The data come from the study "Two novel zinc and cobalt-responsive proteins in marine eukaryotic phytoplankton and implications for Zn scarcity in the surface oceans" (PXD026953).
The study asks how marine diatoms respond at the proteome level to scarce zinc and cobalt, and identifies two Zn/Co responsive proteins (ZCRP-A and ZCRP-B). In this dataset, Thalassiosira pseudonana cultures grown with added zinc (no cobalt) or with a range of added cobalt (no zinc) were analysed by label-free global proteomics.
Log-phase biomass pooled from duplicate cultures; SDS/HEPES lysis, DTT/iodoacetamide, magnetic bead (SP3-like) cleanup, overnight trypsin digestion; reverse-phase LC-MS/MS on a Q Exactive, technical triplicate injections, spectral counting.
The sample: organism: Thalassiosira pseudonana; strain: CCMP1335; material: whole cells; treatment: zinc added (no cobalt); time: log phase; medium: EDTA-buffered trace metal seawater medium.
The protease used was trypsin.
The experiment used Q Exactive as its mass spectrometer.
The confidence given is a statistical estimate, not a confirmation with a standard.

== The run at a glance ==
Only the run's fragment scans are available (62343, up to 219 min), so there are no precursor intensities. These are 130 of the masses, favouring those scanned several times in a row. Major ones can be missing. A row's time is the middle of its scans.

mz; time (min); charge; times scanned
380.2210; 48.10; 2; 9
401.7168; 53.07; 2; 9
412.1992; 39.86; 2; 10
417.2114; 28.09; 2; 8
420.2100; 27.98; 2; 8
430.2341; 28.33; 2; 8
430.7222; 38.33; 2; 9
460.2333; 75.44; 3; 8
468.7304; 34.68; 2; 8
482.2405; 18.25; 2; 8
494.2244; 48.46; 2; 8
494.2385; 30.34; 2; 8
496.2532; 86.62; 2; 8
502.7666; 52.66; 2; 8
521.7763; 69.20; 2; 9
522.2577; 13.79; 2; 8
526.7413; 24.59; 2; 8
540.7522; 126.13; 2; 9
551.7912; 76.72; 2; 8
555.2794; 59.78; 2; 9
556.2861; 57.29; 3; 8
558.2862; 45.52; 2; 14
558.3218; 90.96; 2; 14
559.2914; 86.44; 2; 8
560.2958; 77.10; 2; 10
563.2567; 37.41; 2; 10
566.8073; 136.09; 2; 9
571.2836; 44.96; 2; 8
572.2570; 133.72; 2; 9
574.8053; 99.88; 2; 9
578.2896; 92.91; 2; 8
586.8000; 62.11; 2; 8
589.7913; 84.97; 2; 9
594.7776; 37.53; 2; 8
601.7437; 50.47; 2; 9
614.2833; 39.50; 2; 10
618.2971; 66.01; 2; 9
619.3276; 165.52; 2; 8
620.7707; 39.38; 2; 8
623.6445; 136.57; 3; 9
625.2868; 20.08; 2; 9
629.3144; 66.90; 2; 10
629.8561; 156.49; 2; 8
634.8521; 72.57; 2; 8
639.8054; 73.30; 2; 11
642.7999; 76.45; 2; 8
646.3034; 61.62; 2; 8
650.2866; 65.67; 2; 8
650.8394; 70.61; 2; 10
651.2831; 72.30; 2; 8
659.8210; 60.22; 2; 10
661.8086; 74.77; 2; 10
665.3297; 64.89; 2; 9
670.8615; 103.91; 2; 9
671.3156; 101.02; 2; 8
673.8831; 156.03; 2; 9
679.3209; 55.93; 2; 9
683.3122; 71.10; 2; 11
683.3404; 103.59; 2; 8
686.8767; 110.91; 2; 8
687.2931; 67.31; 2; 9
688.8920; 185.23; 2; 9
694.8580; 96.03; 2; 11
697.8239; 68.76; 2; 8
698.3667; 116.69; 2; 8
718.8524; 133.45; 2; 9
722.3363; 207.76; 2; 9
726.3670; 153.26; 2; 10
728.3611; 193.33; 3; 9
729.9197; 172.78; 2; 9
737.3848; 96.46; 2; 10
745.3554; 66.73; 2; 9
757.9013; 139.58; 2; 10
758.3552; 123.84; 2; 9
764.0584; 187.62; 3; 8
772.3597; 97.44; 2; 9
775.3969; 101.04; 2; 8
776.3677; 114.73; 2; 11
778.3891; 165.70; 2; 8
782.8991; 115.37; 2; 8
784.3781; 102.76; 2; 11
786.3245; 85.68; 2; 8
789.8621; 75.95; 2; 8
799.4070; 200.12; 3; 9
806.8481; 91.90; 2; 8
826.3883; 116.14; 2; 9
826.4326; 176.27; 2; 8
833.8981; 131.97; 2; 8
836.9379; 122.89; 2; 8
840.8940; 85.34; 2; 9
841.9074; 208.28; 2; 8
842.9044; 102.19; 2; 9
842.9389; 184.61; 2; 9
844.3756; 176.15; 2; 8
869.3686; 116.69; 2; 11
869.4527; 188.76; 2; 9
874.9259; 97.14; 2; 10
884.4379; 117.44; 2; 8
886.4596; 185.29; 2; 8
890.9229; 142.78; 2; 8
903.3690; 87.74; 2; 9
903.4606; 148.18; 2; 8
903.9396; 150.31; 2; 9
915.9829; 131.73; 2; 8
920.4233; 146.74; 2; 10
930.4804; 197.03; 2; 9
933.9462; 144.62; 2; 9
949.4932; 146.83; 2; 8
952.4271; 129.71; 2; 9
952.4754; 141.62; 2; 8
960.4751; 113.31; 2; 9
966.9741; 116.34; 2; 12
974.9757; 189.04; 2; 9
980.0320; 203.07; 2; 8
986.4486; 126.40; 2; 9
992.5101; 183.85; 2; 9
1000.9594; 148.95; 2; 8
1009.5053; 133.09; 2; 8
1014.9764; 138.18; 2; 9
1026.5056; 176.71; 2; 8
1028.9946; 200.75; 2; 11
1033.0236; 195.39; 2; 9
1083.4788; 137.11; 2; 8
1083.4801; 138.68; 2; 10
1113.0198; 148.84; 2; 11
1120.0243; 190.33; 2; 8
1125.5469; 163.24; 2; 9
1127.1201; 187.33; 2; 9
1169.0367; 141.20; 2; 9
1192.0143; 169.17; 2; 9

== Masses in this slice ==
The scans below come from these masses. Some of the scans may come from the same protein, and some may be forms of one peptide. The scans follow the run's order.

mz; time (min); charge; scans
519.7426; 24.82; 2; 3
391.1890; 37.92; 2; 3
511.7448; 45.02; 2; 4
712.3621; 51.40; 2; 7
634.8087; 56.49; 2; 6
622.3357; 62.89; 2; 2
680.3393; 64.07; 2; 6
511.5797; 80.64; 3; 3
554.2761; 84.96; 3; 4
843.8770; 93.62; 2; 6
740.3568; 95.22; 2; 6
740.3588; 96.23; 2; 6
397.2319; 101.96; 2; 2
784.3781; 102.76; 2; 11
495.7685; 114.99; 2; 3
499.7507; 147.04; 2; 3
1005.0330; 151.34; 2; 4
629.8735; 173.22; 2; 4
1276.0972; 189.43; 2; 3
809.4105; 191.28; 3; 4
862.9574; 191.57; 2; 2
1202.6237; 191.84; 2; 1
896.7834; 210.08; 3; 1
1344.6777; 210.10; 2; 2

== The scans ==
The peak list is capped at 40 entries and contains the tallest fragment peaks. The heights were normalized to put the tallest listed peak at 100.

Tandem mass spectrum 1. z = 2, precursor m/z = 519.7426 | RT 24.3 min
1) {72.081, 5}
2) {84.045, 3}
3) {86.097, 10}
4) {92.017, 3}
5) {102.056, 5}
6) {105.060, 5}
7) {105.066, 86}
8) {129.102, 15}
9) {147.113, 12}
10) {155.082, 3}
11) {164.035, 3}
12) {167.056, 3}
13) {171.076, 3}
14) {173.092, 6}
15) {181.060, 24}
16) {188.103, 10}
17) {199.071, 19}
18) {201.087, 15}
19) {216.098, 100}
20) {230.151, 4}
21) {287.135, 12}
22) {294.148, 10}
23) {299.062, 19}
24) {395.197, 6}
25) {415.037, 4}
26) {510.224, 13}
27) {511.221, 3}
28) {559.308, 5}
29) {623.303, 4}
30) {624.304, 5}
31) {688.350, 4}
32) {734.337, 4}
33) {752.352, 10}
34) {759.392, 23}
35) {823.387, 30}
Candidates:
1. SQAEIDTM[Oxidation]K (prob. 99%)
Source protein: Fucoxanthin chl a/c light-harvesting protein (Lhcr4, B8C0K3, Thalassiosira pseudonana)
Ion assignments: 147.113 is y1, 294.148 is y2, 395.197 is y3, 510.224 is y4, 623.303 is y5, 752.352 is y6, 823.387 is y7, 216.098 is b2, 287.135 is b3, 129.102 is y1-H2O, 230.151 is y2-CH4SO, 559.308 is y5-CH4SO, 688.350 is y6-CH4SO, 734.337 is y6-H2O, 759.392 is y7-CH4SO, 199.071 is b2-NH3, 188.103 is a2, 173.092 is AE-CO internal, 201.087 is AE internal, 84.045 is Imm-E-H2O, 86.097 is Imm-L/I, 102.056 is Imm-E

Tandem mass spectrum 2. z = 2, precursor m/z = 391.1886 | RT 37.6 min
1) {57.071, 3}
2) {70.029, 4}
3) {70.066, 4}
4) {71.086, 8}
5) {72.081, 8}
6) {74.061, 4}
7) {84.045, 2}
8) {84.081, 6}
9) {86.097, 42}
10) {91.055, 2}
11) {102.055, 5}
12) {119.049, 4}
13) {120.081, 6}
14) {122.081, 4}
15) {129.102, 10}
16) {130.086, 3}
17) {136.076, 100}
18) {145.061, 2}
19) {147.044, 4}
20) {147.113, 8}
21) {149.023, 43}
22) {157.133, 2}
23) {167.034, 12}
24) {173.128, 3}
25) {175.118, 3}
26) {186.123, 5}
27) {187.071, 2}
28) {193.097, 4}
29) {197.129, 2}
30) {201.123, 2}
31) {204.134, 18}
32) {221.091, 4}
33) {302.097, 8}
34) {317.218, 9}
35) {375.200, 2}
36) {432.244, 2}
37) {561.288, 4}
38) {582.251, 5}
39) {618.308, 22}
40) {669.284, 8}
Candidates:
1. YGEDLGK (prob. 99%)
Source protein: DnaJ-like protein C11 C-terminal domain-containing protein (PHATR_44121, B5Y5E7, Phaeodactylum tricornutum)
Ion assignments: 147.113 is y1, 204.134 is y2, 317.218 is y3, 432.244 is y4, 561.288 is y5, 618.308 is y6, 221.091 is b2, 129.102 is y1-H2O, 130.086 is y1-NH3, 186.123 is y2-H2O, 193.097 is a2, 187.071 is GE internal, 302.097 is GED internal, 84.045 is Imm-E-H2O, 84.081 is Imm-K-NH3, 86.097 is Imm-L/I, 102.055 is Imm-E, 136.076 is Imm-Y

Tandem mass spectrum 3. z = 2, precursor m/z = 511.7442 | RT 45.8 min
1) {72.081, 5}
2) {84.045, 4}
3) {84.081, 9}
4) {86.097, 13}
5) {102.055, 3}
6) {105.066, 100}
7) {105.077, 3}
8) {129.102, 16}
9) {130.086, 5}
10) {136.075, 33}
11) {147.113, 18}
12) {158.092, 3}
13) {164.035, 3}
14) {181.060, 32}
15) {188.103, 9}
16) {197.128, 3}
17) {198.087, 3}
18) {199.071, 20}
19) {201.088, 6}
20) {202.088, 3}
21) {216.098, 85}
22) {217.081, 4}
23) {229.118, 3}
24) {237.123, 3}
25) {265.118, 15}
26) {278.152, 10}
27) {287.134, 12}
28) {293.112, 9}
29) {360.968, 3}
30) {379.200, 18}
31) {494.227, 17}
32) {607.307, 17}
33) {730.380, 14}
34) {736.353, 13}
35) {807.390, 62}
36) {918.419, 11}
Against scan 1, this peptide measures about 16.00 Da lighter. The peaks in common include scan 1's b2, b3 and y1. Moved by the same mass: that scan's y2 to 278.152, y3 to 379.200, y4 to 494.227, y5 to 607.307, y6 to 736.353.
Candidates:
1. SQAEIDTMK (prob. 99%)
Source protein: Fucoxanthin chl a/c light-harvesting protein (Lhcr4, B8C0K3, Thalassiosira pseudonana)
Ion assignments: 147.113 is y1, 278.152 is y2, 379.200 is y3, 494.227 is y4, 607.307 is y5, 736.353 is y6, 807.390 is y7, 216.098 is b2, 287.134 is b3, 129.102 is y1-H2O, 130.086 is y1-NH3, 918.419 is y8-NH3, 198.087 is b2-H2O, 199.071 is b2-NH3, 188.103 is a2, 201.088 is AE internal, 217.081 is DT internal, 229.118 is ID internal, 84.045 is Imm-E-H2O, 84.081 is Imm-K-NH3, 86.097 is Imm-L/I, 102.055 is Imm-E

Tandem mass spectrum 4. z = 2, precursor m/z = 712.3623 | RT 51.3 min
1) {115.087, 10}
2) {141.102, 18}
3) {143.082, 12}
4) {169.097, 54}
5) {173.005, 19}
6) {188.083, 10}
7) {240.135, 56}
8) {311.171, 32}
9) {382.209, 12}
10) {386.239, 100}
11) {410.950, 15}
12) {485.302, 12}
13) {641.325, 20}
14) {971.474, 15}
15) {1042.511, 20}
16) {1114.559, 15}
Candidates:
1. AAPAAADNAADVPAAK (prob. 90%)
Source protein: Uncharacterized protein (FCP_1, B8CGD3, Thalassiosira pseudonana)
Ion assignments: 386.239 is y4, 485.302 is y5, 971.474 is y10, 1042.511 is y11, 641.325 is y14^2, 143.082 is b2, 240.135 is b3, 311.171 is b4, 382.209 is b5, 115.087 is a2, 141.102 is AP-CO internal, 169.097 is AP internal

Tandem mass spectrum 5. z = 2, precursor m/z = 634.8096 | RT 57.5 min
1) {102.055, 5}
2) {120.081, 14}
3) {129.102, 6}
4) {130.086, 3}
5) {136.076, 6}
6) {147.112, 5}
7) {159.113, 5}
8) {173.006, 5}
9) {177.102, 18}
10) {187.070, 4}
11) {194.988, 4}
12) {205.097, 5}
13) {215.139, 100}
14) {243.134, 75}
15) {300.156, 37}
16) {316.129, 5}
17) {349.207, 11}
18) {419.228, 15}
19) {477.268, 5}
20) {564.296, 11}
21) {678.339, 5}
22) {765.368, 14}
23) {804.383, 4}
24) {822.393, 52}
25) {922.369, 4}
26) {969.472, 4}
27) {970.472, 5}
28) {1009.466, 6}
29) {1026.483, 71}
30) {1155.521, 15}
Candidates:
1. IEGFGSNSGATTK (prob. 99%)
Source protein: Peptidyl-prolyl cis-trans isomerase (THAPSDRAFT_29244, B8C7H9, Thalassiosira pseudonana)
Ion assignments: 147.112 is y1, 349.207 is y3, 477.268 is y5, 564.296 is y6, 678.339 is y7, 765.368 is y8, 822.393 is y9, 969.472 is y10, 1026.483 is y11, 1155.521 is y12, 243.134 is b2, 300.156 is b3, 129.102 is y1-H2O, 130.086 is y1-NH3, 804.383 is y9-H2O, 1009.466 is y11-NH3, 215.139 is a2, 177.102 is GF-CO internal, 187.070 is EG internal, 205.097 is GF internal, 102.055 is Imm-E, 120.081 is Imm-F, 970.472 is y10 iso1

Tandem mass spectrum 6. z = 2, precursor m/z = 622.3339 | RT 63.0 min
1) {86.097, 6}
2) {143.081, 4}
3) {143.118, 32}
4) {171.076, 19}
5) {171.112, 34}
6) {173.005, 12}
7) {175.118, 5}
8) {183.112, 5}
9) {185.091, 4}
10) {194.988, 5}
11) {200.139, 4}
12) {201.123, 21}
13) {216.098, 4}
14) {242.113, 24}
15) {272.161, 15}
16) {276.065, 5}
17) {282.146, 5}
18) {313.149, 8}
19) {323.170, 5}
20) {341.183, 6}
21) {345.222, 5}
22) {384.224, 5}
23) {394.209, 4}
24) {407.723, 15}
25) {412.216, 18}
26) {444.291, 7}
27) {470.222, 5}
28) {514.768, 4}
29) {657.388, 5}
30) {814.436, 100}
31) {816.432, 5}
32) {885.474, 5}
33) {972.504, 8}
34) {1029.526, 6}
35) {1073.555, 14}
Candidates:
1. AVTSAPSADVVAR (prob. 99%)
Source protein: Peptidase M16 N-terminal domain-containing protein (THAPSDRAFT_23111, B8C5T0, Thalassiosira pseudonana)
Ion assignments: 175.118 is y1, 345.222 is y3, 444.291 is y4, 814.436 is y8, 407.723 is y8^2, 885.474 is y9, 972.504 is y10, 1073.555 is y11, 171.112 is b2, 272.161 is b3, 341.183 is b4-H2O, 412.216 is b5-H2O, 143.118 is a2, 183.112 is VT-H2O internal, 185.091 is PS internal, 201.123 is VT internal, 470.222 is PSADV internal

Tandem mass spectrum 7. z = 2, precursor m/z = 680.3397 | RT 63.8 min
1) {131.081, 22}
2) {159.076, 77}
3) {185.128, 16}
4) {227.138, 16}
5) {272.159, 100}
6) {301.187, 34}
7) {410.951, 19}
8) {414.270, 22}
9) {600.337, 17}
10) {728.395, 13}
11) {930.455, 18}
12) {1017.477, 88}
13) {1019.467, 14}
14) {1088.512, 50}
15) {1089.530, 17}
Candidates:
1. SALASDSQADIGPK (prob. 99%)
Source protein: Secreted protein (THAPSDRAFT_2343, B8BU34, Thalassiosira pseudonana)
Ion assignments: 301.187 is y3, 414.270 is y4, 600.337 is y6, 728.395 is y7, 930.455 is y9, 1017.477 is y10, 1088.512 is y11, 159.076 is b2, 272.159 is b3, 227.138 is y2-NH3, 131.081 is a2, 185.128 is AL internal

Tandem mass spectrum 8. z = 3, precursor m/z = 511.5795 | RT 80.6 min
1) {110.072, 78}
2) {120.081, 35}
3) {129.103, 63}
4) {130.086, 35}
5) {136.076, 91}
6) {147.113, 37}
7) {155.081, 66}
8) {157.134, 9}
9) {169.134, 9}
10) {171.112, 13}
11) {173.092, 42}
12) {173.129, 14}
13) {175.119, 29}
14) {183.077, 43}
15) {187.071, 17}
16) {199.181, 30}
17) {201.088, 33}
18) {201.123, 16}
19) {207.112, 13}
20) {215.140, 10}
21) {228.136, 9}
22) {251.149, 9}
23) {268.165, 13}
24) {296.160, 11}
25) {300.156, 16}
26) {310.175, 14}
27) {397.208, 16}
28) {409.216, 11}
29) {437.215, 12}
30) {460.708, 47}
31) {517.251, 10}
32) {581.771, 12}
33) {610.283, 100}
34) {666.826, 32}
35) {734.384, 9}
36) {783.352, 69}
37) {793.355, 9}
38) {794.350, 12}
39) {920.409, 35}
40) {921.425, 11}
Candidates:
1. EALGEIHGAEESYK (prob. 99%)
Source protein: GS catalytic domain-containing protein (GLNN, B8CGK1, Thalassiosira pseudonana)
Ion assignments: 147.113 is y1, 310.175 is y2, 397.208 is y3, 783.352 is y7, 920.409 is y8, 460.708 is y8^2, 517.251 is y9^2, 581.771 is y10^2, 610.283 is y11^2, 666.826 is y12^2, 201.088 is b2, 129.103 is y1-H2O, 130.086 is y1-NH3, 183.077 is b2-H2O, 296.160 is b3-H2O, 173.092 is a2, 171.112 is LG internal, 187.071 is GE internal, 251.149 is IH internal, 300.156 is LGE internal, 437.215 is GEIH internal, 110.072 is Imm-H, 136.076 is Imm-Y

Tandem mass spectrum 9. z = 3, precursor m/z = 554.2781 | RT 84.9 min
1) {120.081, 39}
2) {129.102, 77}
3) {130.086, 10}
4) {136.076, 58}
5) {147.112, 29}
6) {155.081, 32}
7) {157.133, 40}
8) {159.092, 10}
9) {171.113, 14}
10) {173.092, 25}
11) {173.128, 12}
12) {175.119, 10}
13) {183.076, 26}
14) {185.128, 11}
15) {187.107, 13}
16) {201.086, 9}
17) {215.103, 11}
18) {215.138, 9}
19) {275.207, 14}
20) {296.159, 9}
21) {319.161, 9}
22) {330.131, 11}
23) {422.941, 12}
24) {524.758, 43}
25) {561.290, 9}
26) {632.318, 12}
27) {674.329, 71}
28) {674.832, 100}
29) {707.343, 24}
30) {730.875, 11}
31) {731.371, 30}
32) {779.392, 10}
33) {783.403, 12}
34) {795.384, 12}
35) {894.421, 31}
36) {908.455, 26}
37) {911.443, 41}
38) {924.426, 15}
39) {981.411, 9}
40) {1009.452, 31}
Against scan 8, the neutral mass is about 128.10 Da heavier. Recurring here: scan 8's b2 and y1. Moved by the same mass, divided by the ion's charge: that scan's y7 to 911.443 (y8 here), y8^2 to 524.758 (y9^2 here), y11^2 to 674.329 (y12^2 here), y12^2 to 730.875 (y13^2 here).
Candidates:
1. EALGEIHGAEESYKK (prob. 99%)
Source protein: GS catalytic domain-containing protein (GLNN, B8CGK1, Thalassiosira pseudonana)
Ion assignments: 147.112 is y1, 275.207 is y2, 911.443 is y8, 524.758 is y9^2, 674.329 is y12^2, 730.875 is y13^2, 201.086 is b2, 129.102 is y1-H2O, 130.086 is y1-NH3, 319.161 is y5-NH3^2, 894.421 is y8-NH3, 183.076 is b2-H2O, 296.159 is b3-H2O, 173.092 is a2, 157.133 is AL-CO internal, 171.113 is LG internal, 185.128 is AL internal, 330.131 is AEE internal, 136.076 is Imm-Y, 674.832 is y12^2 iso1

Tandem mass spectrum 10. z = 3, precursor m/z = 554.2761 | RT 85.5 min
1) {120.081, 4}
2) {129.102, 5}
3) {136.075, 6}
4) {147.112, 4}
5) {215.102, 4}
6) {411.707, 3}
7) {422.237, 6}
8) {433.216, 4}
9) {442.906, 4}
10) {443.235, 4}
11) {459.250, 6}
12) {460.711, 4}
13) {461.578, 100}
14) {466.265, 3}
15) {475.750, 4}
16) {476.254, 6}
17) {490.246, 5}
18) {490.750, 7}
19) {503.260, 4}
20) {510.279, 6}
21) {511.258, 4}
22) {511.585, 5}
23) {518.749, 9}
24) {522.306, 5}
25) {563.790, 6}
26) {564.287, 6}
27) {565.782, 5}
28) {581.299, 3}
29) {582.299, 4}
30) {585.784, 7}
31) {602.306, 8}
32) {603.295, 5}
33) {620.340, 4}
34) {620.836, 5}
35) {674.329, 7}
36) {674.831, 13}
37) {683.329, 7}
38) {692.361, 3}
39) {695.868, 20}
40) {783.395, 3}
Compared with scan 8, this peptide measures about 128.09 Da heavier. Recurring here: scan 8's y1. Shifted by that mass, divided by the ion's charge: that scan's y9^2 to 581.299 (y10^2 here), y11^2 to 674.329 (y12^2 here).
Candidates:
1. EALGEIHGAEESYKK (prob. 90%)
Source protein: GS catalytic domain-containing protein (GLNN, B8CGK1, Thalassiosira pseudonana)
Ion assignments: 147.112 is y1, 783.395 is y6, 581.299 is y10^2, 674.329 is y12^2, 129.102 is y1-H2O, 136.075 is Imm-Y

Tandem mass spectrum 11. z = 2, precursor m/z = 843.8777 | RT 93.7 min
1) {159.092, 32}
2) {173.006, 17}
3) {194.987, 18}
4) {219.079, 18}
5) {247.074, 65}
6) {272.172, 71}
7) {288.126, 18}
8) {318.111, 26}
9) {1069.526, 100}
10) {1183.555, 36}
Candidates:
1. DMAWNPNENVGNPTK (prob. 90%)
Source protein: Uncharacterized protein (THAPSDRAFT_2311, B8BU02, Thalassiosira pseudonana)
Ion assignments: 1069.526 is y10, 1183.555 is y11, 247.074 is b2, 318.111 is b3, 219.079 is a2, 159.092 is Imm-W

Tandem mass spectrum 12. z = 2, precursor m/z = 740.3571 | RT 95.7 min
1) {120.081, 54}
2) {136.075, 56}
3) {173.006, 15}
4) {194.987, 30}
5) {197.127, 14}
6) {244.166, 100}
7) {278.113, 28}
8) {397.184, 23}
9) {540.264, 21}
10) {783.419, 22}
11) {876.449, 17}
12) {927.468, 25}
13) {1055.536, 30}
Candidates:
1. YGGFGAGSPEVVDPK (prob. 90%)
Source protein: Secreted protein (THAPSDRAFT_2343, B8BU34, Thalassiosira pseudonana)
Ion assignments: 244.166 is y2, 783.419 is y7, 927.468 is y9, 1055.536 is y11, 278.113 is b3, 540.264 is PEVVD internal, 120.081 is Imm-F, 136.075 is Imm-Y

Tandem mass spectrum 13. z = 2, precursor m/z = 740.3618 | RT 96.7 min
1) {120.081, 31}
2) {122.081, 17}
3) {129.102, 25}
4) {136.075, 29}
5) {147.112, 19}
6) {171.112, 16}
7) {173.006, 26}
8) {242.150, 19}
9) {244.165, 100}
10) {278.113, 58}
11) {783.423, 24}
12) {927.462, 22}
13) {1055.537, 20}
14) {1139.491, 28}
The same precursor as scan 12. Shared peaks include scan 12's b3, y2, y7 and y11.
Candidates:
1. YGGFGAGSPEVVDPK (prob. 90%)
Source protein: Secreted protein (THAPSDRAFT_2343, B8BU34, Thalassiosira pseudonana)
Ion assignments: 147.112 is y1, 244.165 is y2, 783.423 is y7, 1055.537 is y11, 278.113 is b3, 129.102 is y1-H2O, 120.081 is Imm-F, 136.075 is Imm-Y

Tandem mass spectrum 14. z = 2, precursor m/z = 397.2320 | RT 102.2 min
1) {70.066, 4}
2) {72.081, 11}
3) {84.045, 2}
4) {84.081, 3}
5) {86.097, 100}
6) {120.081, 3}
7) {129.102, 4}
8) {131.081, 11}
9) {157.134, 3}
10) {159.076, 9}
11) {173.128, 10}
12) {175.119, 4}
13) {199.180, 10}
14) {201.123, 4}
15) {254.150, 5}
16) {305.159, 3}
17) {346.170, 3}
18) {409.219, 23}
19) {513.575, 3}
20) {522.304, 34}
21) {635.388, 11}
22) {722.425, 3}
Candidates:
1. ASIISFR (prob. 95%)
Source protein: Peptidase M16 N-terminal domain-containing protein (THAPSDRAFT_23111, B8C5T0, Thalassiosira pseudonana)
Ion assignments: 175.119 is y1, 409.219 is y3, 522.304 is y4, 635.388 is y5, 722.425 is y6, 159.076 is b2, 305.159 is y2-NH3, 254.150 is b3-H2O, 131.081 is a2, 173.128 is SI-CO internal, 201.123 is SI internal, 86.097 is Imm-L/I, 120.081 is Imm-F

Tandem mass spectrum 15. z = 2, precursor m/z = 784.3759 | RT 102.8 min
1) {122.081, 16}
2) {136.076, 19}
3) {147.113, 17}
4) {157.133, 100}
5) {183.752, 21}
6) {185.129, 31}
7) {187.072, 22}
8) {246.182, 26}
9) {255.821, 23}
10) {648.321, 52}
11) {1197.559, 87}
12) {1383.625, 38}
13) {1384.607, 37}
Candidates:
1. ALGESYDAISEADVK (prob. 90%)
Source protein: Peptidase M16 N-terminal domain-containing protein (THAPSDRAFT_23111, B8C5T0, Thalassiosira pseudonana)
Ion assignments: 147.113 is y1, 246.182 is y2, 648.321 is y6, 1197.559 is y11, 1383.625 is y13, 185.129 is b2, 157.133 is a2, 187.072 is GE internal, 136.076 is Imm-Y

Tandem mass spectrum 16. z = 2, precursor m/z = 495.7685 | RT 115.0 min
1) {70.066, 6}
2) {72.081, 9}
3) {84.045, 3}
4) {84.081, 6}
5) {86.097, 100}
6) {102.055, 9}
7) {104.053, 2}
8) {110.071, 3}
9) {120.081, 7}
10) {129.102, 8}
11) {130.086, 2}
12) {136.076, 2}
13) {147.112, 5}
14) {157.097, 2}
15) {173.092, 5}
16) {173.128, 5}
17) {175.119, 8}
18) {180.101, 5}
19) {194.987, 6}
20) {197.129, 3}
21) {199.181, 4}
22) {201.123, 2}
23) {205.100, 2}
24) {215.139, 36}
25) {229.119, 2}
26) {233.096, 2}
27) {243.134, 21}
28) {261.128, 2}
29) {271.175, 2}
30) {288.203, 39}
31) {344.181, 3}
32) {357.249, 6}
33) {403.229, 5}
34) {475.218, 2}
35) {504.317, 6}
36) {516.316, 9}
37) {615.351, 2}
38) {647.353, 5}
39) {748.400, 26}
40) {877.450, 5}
Candidates:
1. LETMIDIR (prob. 95%)
Source protein: GS catalytic domain-containing protein (GLNN, B8CGK1, Thalassiosira pseudonana)
Ion assignments: 175.119 is y1, 288.203 is y2, 403.229 is y3, 516.316 is y4, 647.353 is y5, 748.400 is y6, 877.450 is y7, 243.134 is b2, 344.181 is b3, 475.218 is b4, 271.175 is y2-NH3, 215.139 is a2, 201.123 is ID-CO internal, 205.100 is TM-CO internal, 229.119 is ID internal, 233.096 is TM internal, 84.045 is Imm-E-H2O, 86.097 is Imm-L/I, 102.055 is Imm-E, 104.053 is Imm-M

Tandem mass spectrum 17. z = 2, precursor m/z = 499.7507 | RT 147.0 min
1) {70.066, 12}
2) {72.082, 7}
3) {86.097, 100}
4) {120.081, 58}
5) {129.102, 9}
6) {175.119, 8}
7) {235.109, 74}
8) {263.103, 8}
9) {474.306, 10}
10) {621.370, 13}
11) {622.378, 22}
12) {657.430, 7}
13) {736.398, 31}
Candidates:
1. DFDFSVIR (prob. 98%)
Source protein: Secreted protein (THAPSDRAFT_2343, B8BU34, Thalassiosira pseudonana)
Ion assignments: 175.119 is y1, 474.306 is y4, 621.370 is y5, 736.398 is y6, 263.103 is b2, 235.109 is a2, 72.082 is Imm-V, 86.097 is Imm-L/I, 120.081 is Imm-F

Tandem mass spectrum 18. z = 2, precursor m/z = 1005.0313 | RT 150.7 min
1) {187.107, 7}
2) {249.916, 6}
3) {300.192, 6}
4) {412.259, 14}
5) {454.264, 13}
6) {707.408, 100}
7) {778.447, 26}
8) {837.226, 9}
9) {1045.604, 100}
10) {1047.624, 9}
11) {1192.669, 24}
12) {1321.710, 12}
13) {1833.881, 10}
Candidates:
1. SVLTASEEFPGLAPPTPAPK (prob. 90%)
Source protein: Peptidase M16 N-terminal domain-containing protein (THAPSDRAFT_23111, B8C5T0, Thalassiosira pseudonana)
Ion assignments: 412.259 is y4, 707.408 is y7, 778.447 is y8, 1045.604 is y11, 1192.669 is y12, 1321.710 is y13, 187.107 is b2, 300.192 is b3, 454.264 is b5-H2O

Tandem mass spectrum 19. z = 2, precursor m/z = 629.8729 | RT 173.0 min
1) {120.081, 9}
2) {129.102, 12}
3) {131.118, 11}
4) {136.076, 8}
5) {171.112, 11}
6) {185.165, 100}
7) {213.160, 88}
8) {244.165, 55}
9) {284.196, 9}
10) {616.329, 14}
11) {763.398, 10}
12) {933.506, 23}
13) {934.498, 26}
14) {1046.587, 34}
Candidates:
1. IVLGLFGDTVPK (prob. 90%)
Source protein: Peptidyl-prolyl cis-trans isomerase (THAPSDRAFT_29244, B8C7H9, Thalassiosira pseudonana)
Ion assignments: 244.165 is y2, 616.329 is y6, 763.398 is y7, 933.506 is y9, 1046.587 is y10, 213.160 is b2, 129.102 is y1-H2O, 185.165 is a2, 171.112 is LG internal, 284.196 is LGL internal, 120.081 is Imm-F

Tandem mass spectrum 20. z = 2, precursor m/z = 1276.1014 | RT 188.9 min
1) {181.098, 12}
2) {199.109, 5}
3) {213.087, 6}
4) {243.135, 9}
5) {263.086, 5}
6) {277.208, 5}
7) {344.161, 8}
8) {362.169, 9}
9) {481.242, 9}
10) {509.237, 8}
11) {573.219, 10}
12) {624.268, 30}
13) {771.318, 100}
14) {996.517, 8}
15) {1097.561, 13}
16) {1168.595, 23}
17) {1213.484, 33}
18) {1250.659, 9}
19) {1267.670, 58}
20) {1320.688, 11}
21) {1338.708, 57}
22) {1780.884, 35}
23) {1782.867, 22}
Candidates:
1. ELLFLDQHTAVAPDTEPTYFDE (prob. 90%)
Source protein: GS catalytic domain-containing protein (GLNN, B8CGK1, Thalassiosira pseudonana)
Ion assignments: 263.086 is y2, 573.219 is y4, 771.318 is y6, 1213.484 is y10, 243.135 is b2, 996.517 is b8, 1097.561 is b9, 1168.595 is b10, 1267.670 is b11, 1338.708 is b12, 1780.884 is b16, 1250.659 is b11-NH3, 1320.688 is b12-H2O, 181.098 is PT-H2O internal, 199.109 is PT internal, 213.087 is PD internal, 344.161 is PTY-H2O internal, 362.169 is PTY internal, 509.237 is PTYF internal, 624.268 is PTYFD internal

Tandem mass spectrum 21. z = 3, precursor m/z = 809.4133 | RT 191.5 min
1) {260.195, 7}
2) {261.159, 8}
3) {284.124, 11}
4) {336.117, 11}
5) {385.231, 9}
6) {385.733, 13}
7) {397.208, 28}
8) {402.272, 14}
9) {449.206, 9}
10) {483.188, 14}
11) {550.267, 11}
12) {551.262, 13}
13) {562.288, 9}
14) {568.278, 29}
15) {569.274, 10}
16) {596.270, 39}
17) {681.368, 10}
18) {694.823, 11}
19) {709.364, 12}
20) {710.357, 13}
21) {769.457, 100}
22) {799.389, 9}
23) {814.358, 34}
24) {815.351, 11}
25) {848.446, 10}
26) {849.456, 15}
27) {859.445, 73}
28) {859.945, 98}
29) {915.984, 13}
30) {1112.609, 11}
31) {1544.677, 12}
Candidates:
1. FGYDLIPGELSTNDIPNGVAAIK plus a sodium ion in place of a proton (+21.982 Da), site not determined (prob. 40%)
Source protein: Fucoxanthin-chlorophyll a-c binding protein, plastid (Lhcf11, B8BVI1, Thalassiosira pseudonana), if the peptide is right
Ion assignments: 260.195 is y2, 402.272 is y4, 769.457 is y8, 385.231 is y8^2, 859.445 is y17^2, 915.984 is y18^2, 483.188 is b4, 596.270 is b5, 709.364 is b6, 1544.677 is b14, 568.278 is a5, 336.117 is GYD internal, 449.206 is GYDL internal, 859.945 is y17^2 iso1

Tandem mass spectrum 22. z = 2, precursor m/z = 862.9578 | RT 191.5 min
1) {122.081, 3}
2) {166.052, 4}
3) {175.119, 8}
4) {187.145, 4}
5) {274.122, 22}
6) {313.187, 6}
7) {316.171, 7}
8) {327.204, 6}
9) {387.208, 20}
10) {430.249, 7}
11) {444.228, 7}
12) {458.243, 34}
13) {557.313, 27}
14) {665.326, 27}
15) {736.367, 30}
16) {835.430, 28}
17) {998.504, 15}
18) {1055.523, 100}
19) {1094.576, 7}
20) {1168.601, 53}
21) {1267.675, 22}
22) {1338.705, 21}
Candidates:
1. AAMLAVLGYVAPETYR (prob. 99%)
Source protein: Fucoxanthin-chlorophyll a-c binding protein, plastid (Lhcf11, B8BVI1, Thalassiosira pseudonana)
Ion assignments: 175.119 is y1, 665.326 is y5, 736.367 is y6, 835.430 is y7, 998.504 is y8, 1055.523 is y9, 1168.601 is y10, 1267.675 is y11, 1338.705 is y12, 274.122 is b3, 387.208 is b4, 458.243 is b5, 557.313 is b6, 430.249 is a5, 316.171 is AML internal

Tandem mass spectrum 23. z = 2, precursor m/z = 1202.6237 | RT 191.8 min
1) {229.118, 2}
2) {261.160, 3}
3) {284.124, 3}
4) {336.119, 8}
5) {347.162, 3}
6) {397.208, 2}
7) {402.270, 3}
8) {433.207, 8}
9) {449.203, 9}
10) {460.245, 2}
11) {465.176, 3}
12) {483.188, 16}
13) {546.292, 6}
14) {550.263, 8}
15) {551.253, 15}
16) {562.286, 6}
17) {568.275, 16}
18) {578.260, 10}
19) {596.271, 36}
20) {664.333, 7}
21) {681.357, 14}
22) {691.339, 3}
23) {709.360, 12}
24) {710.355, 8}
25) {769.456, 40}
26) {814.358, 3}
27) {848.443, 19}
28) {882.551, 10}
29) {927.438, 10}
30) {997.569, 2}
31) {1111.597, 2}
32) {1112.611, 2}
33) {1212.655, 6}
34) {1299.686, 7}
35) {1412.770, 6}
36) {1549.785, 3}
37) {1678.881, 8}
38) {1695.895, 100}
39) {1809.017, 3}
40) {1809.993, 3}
Candidates:
1. FGYDLIPGELSTNDIPNGVAAIK (prob. 99%)
Source protein: Fucoxanthin-chlorophyll a-c binding protein, plastid (Lhcf11, B8BVI1, Thalassiosira pseudonana)
Ion assignments: 402.270 is y4, 769.456 is y8, 882.551 is y9, 997.569 is y10, 1111.597 is y11, 1212.655 is y12, 1299.686 is y13, 1412.770 is y14, 1695.895 is y17, 848.443 is y17^2, 483.188 is b4, 596.271 is b5, 709.360 is b6, 1678.881 is y17-NH3, 465.176 is b4-H2O, 578.260 is b5-H2O, 691.339 is b6-H2O, 568.275 is a5, 681.357 is a6, 229.118 is DL internal, 284.124 is PGE internal, 336.119 is GYD internal, 397.208 is IPGE internal, 449.203 is GYDL internal

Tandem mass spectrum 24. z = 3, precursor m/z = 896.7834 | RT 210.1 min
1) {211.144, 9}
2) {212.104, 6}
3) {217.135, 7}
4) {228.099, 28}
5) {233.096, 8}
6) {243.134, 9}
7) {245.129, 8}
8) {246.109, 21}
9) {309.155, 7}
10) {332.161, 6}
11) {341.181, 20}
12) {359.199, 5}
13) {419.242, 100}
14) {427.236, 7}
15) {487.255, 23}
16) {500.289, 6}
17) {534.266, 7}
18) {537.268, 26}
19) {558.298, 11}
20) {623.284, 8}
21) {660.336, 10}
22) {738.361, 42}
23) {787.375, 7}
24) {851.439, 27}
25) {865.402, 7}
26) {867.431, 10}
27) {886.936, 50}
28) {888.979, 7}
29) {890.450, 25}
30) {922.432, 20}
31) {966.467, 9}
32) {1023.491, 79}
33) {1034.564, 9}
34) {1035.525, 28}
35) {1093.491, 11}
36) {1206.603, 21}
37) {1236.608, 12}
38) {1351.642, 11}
Candidates:
1. SASLPFLEAPPNLDGGVGDLGFDPFR (prob. 90%)
Source protein: Fucoxanthin chl a/c light-harvesting protein (Lhcr4, B8C0K3, Thalassiosira pseudonana)
Ion assignments: 419.242 is y3, 534.266 is y4, 738.361 is y6, 851.439 is y7, 966.467 is y8, 1023.491 is y9, 1236.608 is y12, 1351.642 is y13, 886.936 is y17^2, 246.109 is b3, 359.199 is b4, 332.161 is y5-H2O^2, 228.099 is b3-H2O, 341.181 is b4-H2O, 1206.603 is b12-H2O, 211.144 is LP internal, 212.104 is PN internal, 217.135 is PF-CO internal, 243.134 is LE internal, 245.129 is PF internal, 309.155 is PPN internal, 487.255 is PFLE internal, 537.268 is PPNLD internal

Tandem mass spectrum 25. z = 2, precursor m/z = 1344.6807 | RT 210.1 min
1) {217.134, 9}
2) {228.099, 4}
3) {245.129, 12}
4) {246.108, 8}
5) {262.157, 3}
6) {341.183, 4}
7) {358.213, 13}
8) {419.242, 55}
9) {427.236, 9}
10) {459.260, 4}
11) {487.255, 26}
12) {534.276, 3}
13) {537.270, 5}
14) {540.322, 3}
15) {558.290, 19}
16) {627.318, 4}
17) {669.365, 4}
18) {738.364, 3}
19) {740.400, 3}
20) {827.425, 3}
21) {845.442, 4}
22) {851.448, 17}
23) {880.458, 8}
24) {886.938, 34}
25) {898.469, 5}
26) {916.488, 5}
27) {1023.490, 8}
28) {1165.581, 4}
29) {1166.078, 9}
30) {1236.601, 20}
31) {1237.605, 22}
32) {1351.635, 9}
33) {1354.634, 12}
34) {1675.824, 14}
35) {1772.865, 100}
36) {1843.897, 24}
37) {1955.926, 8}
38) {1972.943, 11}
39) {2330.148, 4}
Same neutral mass as scan 24, at another charge and at about the same time. The peaks in common include scan 24's y3, y4, y6, y7, y9, y12, y13 and y17^2.
Candidates:
1. SASLPFLEAPPNLDGGVGDLGFDPFR (prob. 90%)
Source protein: Fucoxanthin chl a/c light-harvesting protein (Lhcr4, B8C0K3, Thalassiosira pseudonana)
Ion assignments: 419.242 is y3, 534.276 is y4, 738.364 is y6, 851.448 is y7, 1023.490 is y9, 1236.601 is y12, 1351.635 is y13, 1675.824 is y16, 1772.865 is y17, 886.938 is y17^2, 1843.897 is y18, 1972.943 is y19, 2330.148 is y22, 1165.581 is y22^2, 246.108 is b3, 845.442 is b8, 916.488 is b9, 1955.926 is y19-NH3, 228.099 is b3-H2O, 341.183 is b4-H2O, 827.425 is b8-H2O, 898.469 is b9-H2O, 217.134 is PF-CO internal, 245.129 is PF internal, 358.213 is LPF internal, 487.255 is PFLE internal, 537.270 is PPNLD internal, 1166.078 is y22^2 iso1, 1237.605 is y12 iso1

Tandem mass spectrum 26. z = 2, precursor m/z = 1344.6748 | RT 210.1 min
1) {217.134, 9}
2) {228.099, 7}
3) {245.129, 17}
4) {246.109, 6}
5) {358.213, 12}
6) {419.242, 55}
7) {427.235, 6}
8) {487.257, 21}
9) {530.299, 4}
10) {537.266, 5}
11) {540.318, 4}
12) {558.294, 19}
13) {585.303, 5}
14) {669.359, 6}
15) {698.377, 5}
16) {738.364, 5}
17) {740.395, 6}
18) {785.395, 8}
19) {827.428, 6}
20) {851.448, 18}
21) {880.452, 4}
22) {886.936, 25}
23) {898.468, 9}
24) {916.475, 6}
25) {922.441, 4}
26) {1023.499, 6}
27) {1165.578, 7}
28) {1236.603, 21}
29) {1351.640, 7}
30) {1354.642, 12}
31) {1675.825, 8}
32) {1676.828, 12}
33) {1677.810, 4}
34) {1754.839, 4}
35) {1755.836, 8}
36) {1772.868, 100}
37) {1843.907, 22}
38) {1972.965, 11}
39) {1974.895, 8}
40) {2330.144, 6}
The same neutral mass as scan 24, in a different charge state and at about the same time. The peaks in common include scan 24's b3, y3, y6, y7, y9, y12, y13 and y17^2.
Candidates:
1. SASLPFLEAPPNLDGGVGDLGFDPFR (prob. 90%)
Source protein: Fucoxanthin chl a/c light-harvesting protein (Lhcr4, B8C0K3, Thalassiosira pseudonana)
Ion assignments: 419.242 is y3, 738.364 is y6, 851.448 is y7, 1023.499 is y9, 1236.603 is y12, 1351.640 is y13, 1675.825 is y16, 1772.868 is y17, 886.936 is y17^2, 1843.907 is y18, 922.441 is y18^2, 1972.965 is y19, 2330.144 is y22, 1165.578 is y22^2, 246.109 is b3, 916.475 is b9, 1754.839 is y17-H2O, 1755.836 is y17-NH3, 228.099 is b3-H2O, 585.303 is b6-H2O, 698.377 is b7-H2O, 827.428 is b8-H2O, 898.468 is b9-H2O, 217.134 is PF-CO internal, 245.129 is PF internal, 358.213 is LPF internal, 487.257 is PFLE internal, 537.266 is PPNLD internal, 558.294 is PFLEA internal, 1676.828 is y16 iso1

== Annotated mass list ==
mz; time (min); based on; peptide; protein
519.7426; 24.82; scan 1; SQAEIDTM[Oxidation]K; Lhcr4
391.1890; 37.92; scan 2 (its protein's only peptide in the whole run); YGEDLGK; DnaJ-like protein C11 C-terminal domain-containing protein (B5Y5E7) (rests on one peptide)
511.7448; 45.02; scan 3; SQAEIDTMK; Lhcr4
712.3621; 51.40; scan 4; AAPAAADNAADVPAAK; Uncharacterized protein (B8CGD3)
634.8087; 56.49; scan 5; IEGFGSNSGATTK; Peptidyl-prolyl cis-trans isomerase (B8C7H9)
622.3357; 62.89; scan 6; AVTSAPSADVVAR; Peptidase M16 N-terminal domain-containing protein (B8C5T0)
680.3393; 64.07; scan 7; SALASDSQADIGPK; Secreted protein (B8BU34)
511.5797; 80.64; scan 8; EALGEIHGAEESYK; GLNN
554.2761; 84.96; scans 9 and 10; EALGEIHGAEESYKK; GLNN
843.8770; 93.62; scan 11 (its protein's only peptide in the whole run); DMAWNPNENVGNPTK; Uncharacterized protein (B8BU02) (rests on one peptide)
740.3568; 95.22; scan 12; YGGFGAGSPEVVDPK; Secreted protein (B8BU34)
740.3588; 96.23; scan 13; YGGFGAGSPEVVDPK; Secreted protein (B8BU34)
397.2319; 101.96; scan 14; ASIISFR; Peptidase M16 N-terminal domain-containing protein (B8C5T0)
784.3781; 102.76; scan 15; ALGESYDAISEADVK; Peptidase M16 N-terminal domain-containing protein (B8C5T0)
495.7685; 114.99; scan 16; LETMIDIR; GLNN
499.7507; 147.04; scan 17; DFDFSVIR; Secreted protein (B8BU34)
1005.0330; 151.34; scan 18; SVLTASEEFPGLAPPTPAPK; Peptidase M16 N-terminal domain-containing protein (B8C5T0)
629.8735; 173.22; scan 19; IVLGLFGDTVPK; Peptidyl-prolyl cis-trans isomerase (B8C7H9)
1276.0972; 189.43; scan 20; ELLFLDQHTAVAPDTEPTYFDE; GLNN
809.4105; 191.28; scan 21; FGYDLIPGELSTNDIPNGVAAIK plus a sodium ion in place of a proton (+21.982 Da), site not determined (only a guess); Lhcf11, if the peptide is right
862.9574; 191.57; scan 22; AAMLAVLGYVAPETYR; Lhcf11
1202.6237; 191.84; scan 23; FGYDLIPGELSTNDIPNGVAAIK; Lhcf11
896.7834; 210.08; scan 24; SASLPFLEAPPNLDGGVGDLGFDPFR; Lhcr4
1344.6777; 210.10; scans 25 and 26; SASLPFLEAPPNLDGGVGDLGFDPFR; Lhcr4

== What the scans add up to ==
- Scans 1, 3, 24, 25 and 26: 2 peptides of Fucoxanthin chl a/c light-harvesting protein (Lhcr4, B8C0K3, Thalassiosira pseudonana). These scans cover residues 34-59 and 164-172 of its 203 residues.
- Scans 5 and 19: 2 peptides of Peptidyl-prolyl cis-trans isomerase (THAPSDRAFT_29244, B8C7H9, Thalassiosira pseudonana). These scans cover residues 44-55 and 173-185 of its 195 residues.
- Scans 6, 14, 15 and 18: 4 peptides of Peptidase M16 N-terminal domain-containing protein (THAPSDRAFT_23111, B8C5T0, Thalassiosira pseudonana). These scans cover residues 19-38, 202-208, 329-341 and 379-393 of its 426 residues.
- Scans 7, 12, 13 and 17: 3 peptides of Secreted protein (THAPSDRAFT_2343, B8BU34, Thalassiosira pseudonana). These scans cover residues 117-131, 164-177 and 181-188 of its 273 residues.
- Scans 8, 9, 10, 16 and 20: 4 peptides of GS catalytic domain-containing protein (GLNN, B8CGK1, Thalassiosira pseudonana). These scans cover residues 551-565, 574-581 and 603-624 of its 624 residues.
- Scans 22 and 23: 2 peptides of Fucoxanthin-chlorophyll a-c binding protein, plastid (Lhcf11, B8BVI1, Thalassiosira pseudonana). These scans cover residues 72-110 of its 196 residues. Scan 21 may belong here too.